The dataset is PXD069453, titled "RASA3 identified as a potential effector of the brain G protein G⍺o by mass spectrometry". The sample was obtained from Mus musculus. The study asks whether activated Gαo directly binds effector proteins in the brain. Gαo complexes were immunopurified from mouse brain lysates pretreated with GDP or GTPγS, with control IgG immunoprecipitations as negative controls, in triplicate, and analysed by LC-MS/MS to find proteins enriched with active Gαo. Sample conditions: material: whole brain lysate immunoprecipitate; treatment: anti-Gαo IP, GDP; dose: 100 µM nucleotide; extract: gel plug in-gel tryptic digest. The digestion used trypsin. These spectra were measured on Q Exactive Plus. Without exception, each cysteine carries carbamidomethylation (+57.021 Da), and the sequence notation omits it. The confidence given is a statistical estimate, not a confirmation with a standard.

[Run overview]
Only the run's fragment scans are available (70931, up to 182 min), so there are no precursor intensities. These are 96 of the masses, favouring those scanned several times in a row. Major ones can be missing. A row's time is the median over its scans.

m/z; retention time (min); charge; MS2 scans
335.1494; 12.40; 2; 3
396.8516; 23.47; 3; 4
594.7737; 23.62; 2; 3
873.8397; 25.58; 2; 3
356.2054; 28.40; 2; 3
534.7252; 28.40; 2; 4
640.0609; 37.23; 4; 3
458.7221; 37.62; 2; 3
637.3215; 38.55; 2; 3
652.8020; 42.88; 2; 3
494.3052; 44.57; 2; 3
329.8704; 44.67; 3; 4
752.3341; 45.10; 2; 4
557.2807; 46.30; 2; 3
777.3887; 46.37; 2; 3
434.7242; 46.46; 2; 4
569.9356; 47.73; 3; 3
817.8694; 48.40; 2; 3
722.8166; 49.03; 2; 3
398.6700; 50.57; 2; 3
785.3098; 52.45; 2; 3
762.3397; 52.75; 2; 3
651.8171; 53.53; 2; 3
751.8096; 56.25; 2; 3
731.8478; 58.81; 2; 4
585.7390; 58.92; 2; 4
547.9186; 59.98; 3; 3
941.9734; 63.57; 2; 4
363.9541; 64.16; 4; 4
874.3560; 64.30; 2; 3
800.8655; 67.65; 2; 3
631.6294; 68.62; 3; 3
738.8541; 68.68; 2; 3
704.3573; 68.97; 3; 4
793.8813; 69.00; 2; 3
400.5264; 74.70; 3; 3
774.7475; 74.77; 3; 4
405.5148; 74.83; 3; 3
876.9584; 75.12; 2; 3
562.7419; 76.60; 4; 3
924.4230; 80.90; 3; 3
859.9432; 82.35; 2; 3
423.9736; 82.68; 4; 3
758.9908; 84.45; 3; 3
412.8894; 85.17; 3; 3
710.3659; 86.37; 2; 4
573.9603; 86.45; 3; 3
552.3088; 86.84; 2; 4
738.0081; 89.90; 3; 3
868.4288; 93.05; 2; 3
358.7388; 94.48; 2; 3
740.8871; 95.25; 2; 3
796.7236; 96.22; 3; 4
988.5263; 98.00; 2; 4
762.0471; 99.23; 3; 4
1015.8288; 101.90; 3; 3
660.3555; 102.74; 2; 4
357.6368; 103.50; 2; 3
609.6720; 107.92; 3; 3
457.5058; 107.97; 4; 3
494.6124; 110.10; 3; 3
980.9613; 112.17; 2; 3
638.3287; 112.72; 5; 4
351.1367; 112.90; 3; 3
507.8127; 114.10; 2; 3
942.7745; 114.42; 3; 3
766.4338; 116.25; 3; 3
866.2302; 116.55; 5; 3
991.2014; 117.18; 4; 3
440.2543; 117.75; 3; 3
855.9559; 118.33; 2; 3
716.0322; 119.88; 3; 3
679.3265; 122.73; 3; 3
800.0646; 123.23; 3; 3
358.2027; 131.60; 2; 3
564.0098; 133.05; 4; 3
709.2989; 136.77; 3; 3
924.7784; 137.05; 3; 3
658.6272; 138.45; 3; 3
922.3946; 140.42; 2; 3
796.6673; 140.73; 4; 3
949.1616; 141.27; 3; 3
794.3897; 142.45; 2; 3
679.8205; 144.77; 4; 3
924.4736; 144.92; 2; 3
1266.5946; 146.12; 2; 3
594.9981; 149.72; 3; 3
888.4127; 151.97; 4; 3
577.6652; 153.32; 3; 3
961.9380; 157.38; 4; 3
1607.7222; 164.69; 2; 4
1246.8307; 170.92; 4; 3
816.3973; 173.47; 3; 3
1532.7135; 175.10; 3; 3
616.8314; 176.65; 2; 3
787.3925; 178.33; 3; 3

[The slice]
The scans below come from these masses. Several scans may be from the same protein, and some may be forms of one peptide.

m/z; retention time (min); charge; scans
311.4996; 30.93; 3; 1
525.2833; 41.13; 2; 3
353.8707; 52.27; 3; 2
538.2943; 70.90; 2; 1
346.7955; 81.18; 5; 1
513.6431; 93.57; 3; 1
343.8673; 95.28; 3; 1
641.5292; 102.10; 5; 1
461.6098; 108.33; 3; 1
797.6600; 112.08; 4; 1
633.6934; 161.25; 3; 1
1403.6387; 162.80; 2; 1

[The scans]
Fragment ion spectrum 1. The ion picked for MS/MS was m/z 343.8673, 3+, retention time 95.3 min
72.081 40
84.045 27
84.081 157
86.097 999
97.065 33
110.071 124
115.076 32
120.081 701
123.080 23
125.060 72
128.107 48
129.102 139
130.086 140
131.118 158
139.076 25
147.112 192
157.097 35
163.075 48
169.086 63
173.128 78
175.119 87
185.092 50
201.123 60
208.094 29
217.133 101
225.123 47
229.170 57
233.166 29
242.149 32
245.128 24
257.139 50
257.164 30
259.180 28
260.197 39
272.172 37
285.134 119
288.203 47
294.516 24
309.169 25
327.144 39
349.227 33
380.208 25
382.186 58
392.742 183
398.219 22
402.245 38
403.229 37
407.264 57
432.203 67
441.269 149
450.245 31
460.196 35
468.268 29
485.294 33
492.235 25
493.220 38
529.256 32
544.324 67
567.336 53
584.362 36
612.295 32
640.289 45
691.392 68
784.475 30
What each peak is: y(1) +K 147.112; y(2) +I 260.197; y(3) +F 407.264; y(4) +H 544.324; y(5) +F 691.392; b(2) +IQ 242.149; y(1)-H2O 129.102; y(1)-NH3 130.086; y(7)-NH3^2 450.245; b(2)-NH3 225.123; internal PF-CO 217.133; internal PF 245.128; internal FH-CO 257.139; internal FH 285.134; internal PFH 382.186; internal HFI 398.219; internal FHF 432.203; internal PFHF 529.256; Imm-Q-NH3 84.045; Imm-K-NH3 84.081; Imm-L/I 86.097; Imm-H 110.071; Imm-F 120.081
Top candidate: IQPFHFIK
Estimated confidence: very high
Protein: F-box only protein 22 (Fbxo22, Q78JE5)

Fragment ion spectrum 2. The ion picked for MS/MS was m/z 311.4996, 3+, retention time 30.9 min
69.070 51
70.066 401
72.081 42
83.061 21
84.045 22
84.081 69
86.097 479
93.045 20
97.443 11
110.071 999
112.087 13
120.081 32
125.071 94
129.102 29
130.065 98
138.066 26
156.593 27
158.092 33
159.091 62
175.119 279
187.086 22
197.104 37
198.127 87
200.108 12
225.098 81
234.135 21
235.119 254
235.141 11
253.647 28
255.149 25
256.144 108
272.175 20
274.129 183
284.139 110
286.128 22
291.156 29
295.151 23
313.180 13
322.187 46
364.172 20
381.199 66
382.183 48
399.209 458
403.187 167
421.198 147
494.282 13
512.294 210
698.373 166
What each peak is: y(1) +R 175.119; y(2)^2 +H 156.593; y(3) +S 399.209; y(3)^2 200.108; y(4) +I 512.294; y(5) +W 698.373; b(2) +HP 235.119; b(3) +W 421.198; y(1)-NH3 158.092; y(2)-NH3 295.151; y(3)-H2O 381.199; y(3)-NH3 382.183; y(4)-H2O 494.282; b(3)-H2O 403.187; internal SH-CO 197.104; internal SH 225.098; internal PW-CO 256.144; internal PW 284.139; Imm-P 70.066; Imm-L/I 86.097; Imm-H 110.071; Imm-R-NH3 112.087; Imm-W 159.091
Top candidate: HPWISHR
Estimated confidence: very high
Protein: Calcium/calmodulin-dependent protein kinase type II subunit alpha (Camk2a, P11798)

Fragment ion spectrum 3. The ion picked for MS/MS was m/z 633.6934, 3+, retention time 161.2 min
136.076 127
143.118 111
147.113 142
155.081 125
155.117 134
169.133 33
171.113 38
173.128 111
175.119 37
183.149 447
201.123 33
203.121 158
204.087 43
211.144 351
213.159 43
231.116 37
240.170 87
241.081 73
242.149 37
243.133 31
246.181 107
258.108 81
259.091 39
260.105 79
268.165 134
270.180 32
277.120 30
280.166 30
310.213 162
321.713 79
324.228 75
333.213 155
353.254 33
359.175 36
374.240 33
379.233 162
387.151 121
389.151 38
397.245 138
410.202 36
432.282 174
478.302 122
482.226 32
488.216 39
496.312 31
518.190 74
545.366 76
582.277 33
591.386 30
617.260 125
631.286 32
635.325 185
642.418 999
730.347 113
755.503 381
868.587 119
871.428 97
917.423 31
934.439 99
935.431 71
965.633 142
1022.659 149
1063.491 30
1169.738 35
What each peak is: y(1) +K 147.113; y(2) +V 246.181; y(3) +S 333.213; y(4) +V 432.282; y(5) +I 545.366; y(6) +P 642.418; y(6)^2 321.713; y(7) +L 755.503; y(8) +I 868.587; y(9) +P 965.633; y(10) +G 1022.659; y(11) +F 1169.738; b(2) +VM 231.116; b(3) +Q 359.175; b(4) +E 488.216; b(5) +E 617.260; b(6) +I 730.347; b(8) +FG 934.439; a(2) 203.121; internal GP 155.081; internal PI-CO 183.149; internal PI 211.144; internal IV 213.159; internal EE-H2O 241.081; internal EI 243.133; internal QE 258.108; internal EE 259.091; internal MQ 260.105; internal GPI 268.165; internal PIV 310.213; internal PIL 324.228; internal QEE 387.151; internal MQE 389.151; internal PIVS 397.245; internal PIVSV 496.312; internal MQEE 518.190
Top candidate: VMQEEIFGPILPIVSVK
Estimated confidence: very high
Protein: Aldehyde dehydrogenase family 3 member A2 (Aldh3a2, P47740)

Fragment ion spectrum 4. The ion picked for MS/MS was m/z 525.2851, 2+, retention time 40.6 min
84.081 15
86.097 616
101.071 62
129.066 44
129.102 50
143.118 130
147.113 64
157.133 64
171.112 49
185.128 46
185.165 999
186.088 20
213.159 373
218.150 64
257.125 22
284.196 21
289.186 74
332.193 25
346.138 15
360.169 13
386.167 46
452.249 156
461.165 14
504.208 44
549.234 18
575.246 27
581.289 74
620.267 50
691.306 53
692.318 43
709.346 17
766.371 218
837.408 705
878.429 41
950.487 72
What each peak is: y(1) +K 147.113; y(2) +A 218.150; y(3) +A 289.186; y(4) +Y 452.249; y(5) +E 581.289; y(6) +Q 709.346; y(7) +G 766.371; y(8) +A 837.408; y(9) +L 950.487; b(2) +VL 213.159; b(3) +A 284.196; y(1)-H2O 129.102; y(6)-NH3 692.318; a(2) 185.165; internal AG 129.066; internal LA-CO 157.133; internal LA 185.128; internal GQ 186.088; internal AGQ 257.125; internal AGQE 386.167; Imm-K-NH3 84.081; Imm-L/I 86.097; Imm-Q 101.071
Top candidate: VLAGQEYAAK
Estimated confidence: very high
Protein: Calcium/calmodulin-dependent protein kinase type II subunit alpha (Camk2a, P11798)

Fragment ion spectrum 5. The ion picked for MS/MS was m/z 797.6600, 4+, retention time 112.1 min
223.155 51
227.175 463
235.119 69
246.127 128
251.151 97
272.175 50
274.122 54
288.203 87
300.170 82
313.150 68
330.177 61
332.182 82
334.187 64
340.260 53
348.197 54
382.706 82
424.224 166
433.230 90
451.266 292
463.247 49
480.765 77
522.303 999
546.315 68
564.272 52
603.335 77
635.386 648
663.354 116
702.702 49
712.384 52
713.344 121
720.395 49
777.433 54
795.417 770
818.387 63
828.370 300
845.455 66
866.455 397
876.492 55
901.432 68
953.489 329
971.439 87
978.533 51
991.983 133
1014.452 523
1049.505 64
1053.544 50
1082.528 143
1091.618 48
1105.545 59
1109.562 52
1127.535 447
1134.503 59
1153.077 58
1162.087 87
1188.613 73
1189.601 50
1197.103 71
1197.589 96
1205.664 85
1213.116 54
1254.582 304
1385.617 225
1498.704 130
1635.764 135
What each peak is: y(2) +IR 288.203; y(3) +Y 451.266; y(4) +A 522.303; y(5) +I 635.386; y(6) +C 795.417; y(7) +A 866.455; y(8) +S 953.489; y(9) +E 1082.528; y(11) +GD 1254.582; y(12) +M 1385.617; y(13) +L 1498.704; y(14) +H 1635.764; y(14)^2 818.387; y(17)^2 +PHI 991.983; y(19)^2 +LN 1105.545; y(20)^2 +I 1162.087; b(3) +NSK 330.177; b(6) +PVH 663.354; b(6)^2 332.182; b(7)^2 +T 382.706; b(8)^2 +T 433.230; b(9) +I 978.533; b(10) +L 1091.618; b(10)^2 546.315; b(11) +N 1205.664; b(11)^2 603.335; b(13)^2 +PH 720.395; b(15)^2 +IH 845.455; b(19)^2 1053.544; b(19)^3 702.702; b(22)^2 +ESA 1197.103; b(3)-NH3 313.150; b(8)-H2O^2 424.224; b(9)-H2O^2 480.765; b(20)-NH3^2 1109.562; b(21)-NH3^2 1153.077; internal HI-CO 223.155; internal IL 227.175; internal PH 235.119; internal CI-CO 246.127; internal HI 251.151; internal CI 274.122; internal PVH 334.187
Top candidate: NSKPVHTTILNPHIHLMGDESACIAYIR
Estimated confidence: very high
Protein: Calcium/calmodulin-dependent protein kinase type II subunit alpha (Camk2a, P11798)

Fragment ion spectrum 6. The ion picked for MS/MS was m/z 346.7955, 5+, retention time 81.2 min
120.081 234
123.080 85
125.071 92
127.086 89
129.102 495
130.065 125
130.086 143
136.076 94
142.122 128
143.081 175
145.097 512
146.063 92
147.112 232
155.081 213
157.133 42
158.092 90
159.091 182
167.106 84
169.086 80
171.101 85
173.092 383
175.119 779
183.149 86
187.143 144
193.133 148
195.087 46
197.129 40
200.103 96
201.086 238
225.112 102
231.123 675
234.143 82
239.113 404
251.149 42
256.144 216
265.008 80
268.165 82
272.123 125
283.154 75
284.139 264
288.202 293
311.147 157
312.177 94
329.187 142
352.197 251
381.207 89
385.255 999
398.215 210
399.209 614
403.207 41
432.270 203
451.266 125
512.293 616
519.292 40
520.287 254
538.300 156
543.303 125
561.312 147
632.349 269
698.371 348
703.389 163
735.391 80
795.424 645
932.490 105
Relative to scan 2, this peptide measures about 797.46 Da heavier. The peaks in common include that scan's y(1), y(3), y(4) and y(5).
What each peak is: y(1) +R 175.119; y(2) +H 312.177; y(3) +S 399.209; y(4) +I 512.293; y(5) +W 698.371; y(6) +P 795.424; y(6)^2 398.215; y(7) +H 932.490; y(1)-NH3 158.092; b(2)-H2O 197.129; b(3)-H2O 268.165; a(2) 187.143; internal AAE 272.123; Imm-W 159.091
Top candidate: ITAAEALKHPWISHR
Estimated confidence: very high
Protein: Calcium/calmodulin-dependent protein kinase type II subunit alpha (Camk2a, P11798)

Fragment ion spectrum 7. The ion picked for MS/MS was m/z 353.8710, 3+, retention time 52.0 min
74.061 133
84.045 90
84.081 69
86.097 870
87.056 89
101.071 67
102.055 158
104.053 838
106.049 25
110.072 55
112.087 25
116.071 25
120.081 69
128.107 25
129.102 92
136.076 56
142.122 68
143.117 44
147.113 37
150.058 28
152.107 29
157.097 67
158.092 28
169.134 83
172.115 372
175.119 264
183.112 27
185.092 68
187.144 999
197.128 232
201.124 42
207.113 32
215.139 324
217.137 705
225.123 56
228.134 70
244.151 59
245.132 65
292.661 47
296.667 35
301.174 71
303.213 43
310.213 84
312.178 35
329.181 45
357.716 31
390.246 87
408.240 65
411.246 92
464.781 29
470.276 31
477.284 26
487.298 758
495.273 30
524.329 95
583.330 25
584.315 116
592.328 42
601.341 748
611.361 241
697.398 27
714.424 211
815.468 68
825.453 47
What each peak is: y(1) +R 175.119; y(2) +K 303.213; y(3) +S 390.246; y(4) +P 487.298; y(4)^2 244.151; y(5) +N 601.341; y(5)^2 301.174; y(6) +I 714.424; y(6)^2 357.716; y(7) +T 815.468; y(7)^2 408.240; y(8)^2 +L 464.781; b(2) +ML 245.132; y(1)-NH3 158.092; y(4)-NH3 470.276; y(5)-H2O 583.330; y(5)-NH3 584.315; y(5)-NH3^2 292.661; y(6)-NH3 697.398; a(2) 217.137; internal PS-CO 157.097; internal PS 185.092; internal LT-CO 187.144; internal LT-H2O 197.128; internal LT 215.139; internal IN 228.134; internal TIN 329.181; Imm-T 74.061; Imm-K-NH3 84.081; Imm-L/I 86.097; Imm-N 87.056; Imm-M 104.053; Imm-R-NH3 112.087
Top candidate: MLTINPSKR
Estimated confidence: very high
Protein: Calcium/calmodulin-dependent protein kinase type II subunit alpha (Camk2a, P11798)

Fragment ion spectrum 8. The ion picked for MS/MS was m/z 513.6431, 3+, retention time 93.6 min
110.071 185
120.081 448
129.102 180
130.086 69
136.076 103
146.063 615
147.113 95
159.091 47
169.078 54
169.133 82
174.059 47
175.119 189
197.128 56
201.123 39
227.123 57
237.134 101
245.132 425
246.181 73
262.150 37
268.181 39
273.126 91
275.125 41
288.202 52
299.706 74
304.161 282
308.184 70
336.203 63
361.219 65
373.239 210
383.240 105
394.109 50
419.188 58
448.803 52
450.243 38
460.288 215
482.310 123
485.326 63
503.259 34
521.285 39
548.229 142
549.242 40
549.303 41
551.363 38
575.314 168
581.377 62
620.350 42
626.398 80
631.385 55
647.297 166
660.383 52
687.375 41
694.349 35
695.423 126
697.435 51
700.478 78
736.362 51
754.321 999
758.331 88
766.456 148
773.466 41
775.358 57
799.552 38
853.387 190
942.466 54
What each peak is: y(1) +K 147.113; y(2) +V 246.181; y(3) +H 383.240; y(4) +V 482.310; y(5) +V 581.377; y(6) +N 695.423; y(7) +A 766.456; b(5) 626.398; b(6) +F 773.466; y(1)-H2O 129.102; y(1)-NH3 130.086; internal VVH 336.203; internal NVVH 450.243; Imm-H 110.071; Imm-F 120.081
Top candidate: RKLDLFANVVHVK
Estimated confidence: very high
Protein: Isocitrate dehydrogenase [NAD] subunit, mitochondrial (Idh3b, Q91VA7)

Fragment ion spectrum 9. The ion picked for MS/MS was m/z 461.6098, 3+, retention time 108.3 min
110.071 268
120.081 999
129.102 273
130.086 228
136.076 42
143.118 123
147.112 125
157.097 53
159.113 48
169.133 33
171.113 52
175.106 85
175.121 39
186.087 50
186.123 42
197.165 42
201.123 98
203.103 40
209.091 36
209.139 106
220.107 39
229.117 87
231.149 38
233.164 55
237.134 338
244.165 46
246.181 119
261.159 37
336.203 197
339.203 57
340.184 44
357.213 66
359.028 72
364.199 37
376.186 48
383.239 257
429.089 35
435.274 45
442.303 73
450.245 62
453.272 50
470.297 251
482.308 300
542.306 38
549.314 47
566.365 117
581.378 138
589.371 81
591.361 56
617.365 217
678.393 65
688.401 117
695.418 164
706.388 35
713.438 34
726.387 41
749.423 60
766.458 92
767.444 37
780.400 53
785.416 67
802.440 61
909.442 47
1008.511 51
Against scan 8, this peptide measures about 156.10 Da lighter. Recurring here: scan 8's y(1), y(2), y(3), y(4), y(5), y(6) and y(7). Shifted by that mass: scan 8's b(5) to 470.297 (b(4) here), b(6) to 617.365 (b(5) here).
What each peak is: y(1) +K 147.112; y(2) +V 246.181; y(3) +H 383.239; y(4) +V 482.308; y(5) +V 581.378; y(6) +N 695.418; y(7) +A 766.458; b(3) +KLD 357.213; b(4) +L 470.297; b(5) +F 617.365; b(6) +A 688.401; b(7) +N 802.440; y(1)-H2O 129.102; y(1)-NH3 130.086; y(6)-NH3 678.393; y(7)-NH3 749.423; b(3)-H2O 339.203; b(3)-NH3 340.184; b(4)-NH3 453.272; b(7)-NH3 785.416; a(4) 442.303; a(5) 589.371; internal AN 186.087; internal LD-CO 201.123; internal VH-CO 209.139; internal LD 229.117; internal LF-CO 233.164; internal VH 237.134; internal LF 261.159; internal VVH 336.203; internal DLF 376.186; internal VVHV 435.274; internal NVVH 450.245; Imm-H 110.071; Imm-F 120.081
Top candidate: KLDLFANVVHVK
Estimated confidence: very high
Protein: Isocitrate dehydrogenase [NAD] subunit, mitochondrial (Idh3b, Q91VA7)

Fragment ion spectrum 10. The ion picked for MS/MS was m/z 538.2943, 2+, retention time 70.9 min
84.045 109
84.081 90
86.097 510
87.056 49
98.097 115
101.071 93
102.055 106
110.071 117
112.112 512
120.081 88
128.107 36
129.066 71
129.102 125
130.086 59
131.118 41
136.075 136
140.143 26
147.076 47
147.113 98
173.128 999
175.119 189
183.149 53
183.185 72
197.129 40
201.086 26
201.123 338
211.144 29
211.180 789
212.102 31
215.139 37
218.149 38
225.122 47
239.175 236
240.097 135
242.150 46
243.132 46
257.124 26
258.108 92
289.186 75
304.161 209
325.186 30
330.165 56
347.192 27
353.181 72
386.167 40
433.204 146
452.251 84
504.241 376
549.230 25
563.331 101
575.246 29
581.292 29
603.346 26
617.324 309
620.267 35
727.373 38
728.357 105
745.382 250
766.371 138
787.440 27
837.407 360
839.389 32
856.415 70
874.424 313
Relative to scan 4, the neutral mass is about 26.02 Da heavier. Recurring here: that scan's y(1), y(2), y(3), y(4), y(5), y(7) and y(8). Moved by the same mass: that scan's b(2) to 239.175.
What each peak is: y(1) +K 147.113; y(2) +A 218.149; y(3) +A 289.186; y(4) +Y 452.251; y(5) +E 581.292; y(7) +GQ 766.371; y(8) +A 837.407; b(2) +(+26.02)-VL 239.175; y(1)-H2O 129.102; y(1)-NH3 130.086; y(2)-NH3 201.123; a(1) 98.097; a(2) 211.180; internal LAG 242.150; internal AGQ 257.124; internal AGQE 386.167; Imm-E-H2O 84.045; Imm-K-NH3 84.081; Imm-L/I 86.097; Imm-Q 101.071; Imm-E 102.055; Imm-Y 136.075
Top candidate: (+26.02)-VLAGQEYAAK
Estimated confidence: high
Protein: Calcium/calmodulin-dependent protein kinase type II subunit alpha (Camk2a, P11798)

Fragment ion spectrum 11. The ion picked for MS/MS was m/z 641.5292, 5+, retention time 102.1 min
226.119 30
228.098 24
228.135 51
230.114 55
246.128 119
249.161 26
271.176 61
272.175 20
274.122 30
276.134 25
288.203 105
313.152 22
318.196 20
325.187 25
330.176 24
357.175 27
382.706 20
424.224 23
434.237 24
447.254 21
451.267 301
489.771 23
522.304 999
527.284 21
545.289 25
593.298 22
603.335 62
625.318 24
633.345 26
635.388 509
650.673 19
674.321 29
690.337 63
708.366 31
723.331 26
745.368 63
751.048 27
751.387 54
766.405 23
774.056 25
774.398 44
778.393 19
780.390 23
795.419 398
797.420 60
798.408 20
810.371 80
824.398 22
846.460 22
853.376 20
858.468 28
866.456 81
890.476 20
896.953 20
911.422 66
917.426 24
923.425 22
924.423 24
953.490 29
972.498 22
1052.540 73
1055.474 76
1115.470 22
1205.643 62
Compared with scan 5, this peptide measures about 16.00 Da heavier. Recurring here: scan 5's b(11)^2, y(2), y(3), y(4), y(5), y(6), y(7) and y(8).
What each peak is: y(2) +IR 288.203; y(3) +Y 451.267; y(4) +A 522.304; y(5) +I 635.388; y(5)^2 318.196; y(6) +C 795.419; y(7) +A 866.456; y(8) +S 953.490; y(20)^3 780.390; b(3) +NSK 330.176; b(7)^2 382.706; b(9)^2 +TI 489.771; b(11)^2 +LN 603.335; b(20)^3 751.048; y(2)-NH3 271.176; y(3)-NH3 434.237; y(6)-NH3 778.393; b(3)-NH3 313.152; b(8)-H2O^2 424.224; b(19)-H2O^2 1052.540; internal LN 228.135; internal CI-CO 246.128; internal CI 274.122; internal LNP 325.187; b(20)^3 isotope 751.387
Top candidate: NSKPVHTTILNPHIHLM(+15.99)GDESACIAYIR
Estimated confidence: high
Protein: Calcium/calmodulin-dependent protein kinase type II subunit alpha (Camk2a, P11798)

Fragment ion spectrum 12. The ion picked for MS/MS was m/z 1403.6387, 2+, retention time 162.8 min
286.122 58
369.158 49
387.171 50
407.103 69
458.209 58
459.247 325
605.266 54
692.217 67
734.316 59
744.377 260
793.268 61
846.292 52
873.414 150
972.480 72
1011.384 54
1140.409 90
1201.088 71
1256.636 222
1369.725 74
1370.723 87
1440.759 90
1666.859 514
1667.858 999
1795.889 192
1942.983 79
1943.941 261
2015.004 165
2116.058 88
What each peak is: y(3) +FHR 459.247; y(6) +GLD 744.377; y(7) +E 873.414; y(8) +V 972.480; y(11) +GNL 1256.636; y(12) +L 1369.725; y(13) +A 1440.759; y(15) +PE 1666.859; y(16) +E 1795.889; y(17) +F 1942.983; b(3) +MCD 407.103; b(6) +PGM 692.217; b(7) +T 793.268; b(9) +AF 1011.384; b(10) +E 1140.409; b(8)-H2O 846.292; internal PGM 286.122; internal PGMT 387.171; internal PGMTA 458.209; y(12) isotope 1370.723; y(15) isotope 1667.858
Top candidate: MCDPGMTAFEPEALGNLVEGLDFHR
Estimated confidence: very high
Protein: Calcium/calmodulin-dependent protein kinase type II subunit alpha (Camk2a, P11798)

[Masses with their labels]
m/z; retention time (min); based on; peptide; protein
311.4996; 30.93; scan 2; HPWISHR; Camk2a
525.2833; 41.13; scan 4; VLAGQEYAAK; Camk2a
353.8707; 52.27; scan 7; MLTINPSKR; Camk2a
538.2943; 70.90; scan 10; (+26.02)-VLAGQEYAAK; Camk2a
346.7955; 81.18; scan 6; ITAAEALKHPWISHR; Camk2a
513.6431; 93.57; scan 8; RKLDLFANVVHVK; Idh3b
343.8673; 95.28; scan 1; IQPFHFIK; Fbxo22
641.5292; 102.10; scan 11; NSKPVHTTILNPHIHLM(+15.99)GDESACIAYIR; Camk2a
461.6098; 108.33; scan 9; KLDLFANVVHVK; Idh3b
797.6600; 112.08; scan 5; NSKPVHTTILNPHIHLMGDESACIAYIR; Camk2a
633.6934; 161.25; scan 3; VMQEEIFGPILPIVSVK; Aldh3a2
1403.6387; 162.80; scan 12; MCDPGMTAFEPEALGNLVEGLDFHR; Camk2a

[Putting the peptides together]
- Scans 2, 4, 5, 6, 7, 10, 11 and 12: 6 peptides of Calcium/calmodulin-dependent protein kinase type II subunit alpha (Camk2a, P11798). These scans cover residues 33-42, 251-274, 372-396 and 406-433 of its 478 residues.
- Scans 8 and 9: 2 peptides of Isocitrate dehydrogenase [NAD] subunit, mitochondrial (Idh3b, Q91VA7). These scans cover residues 133-145 of its 384 residues.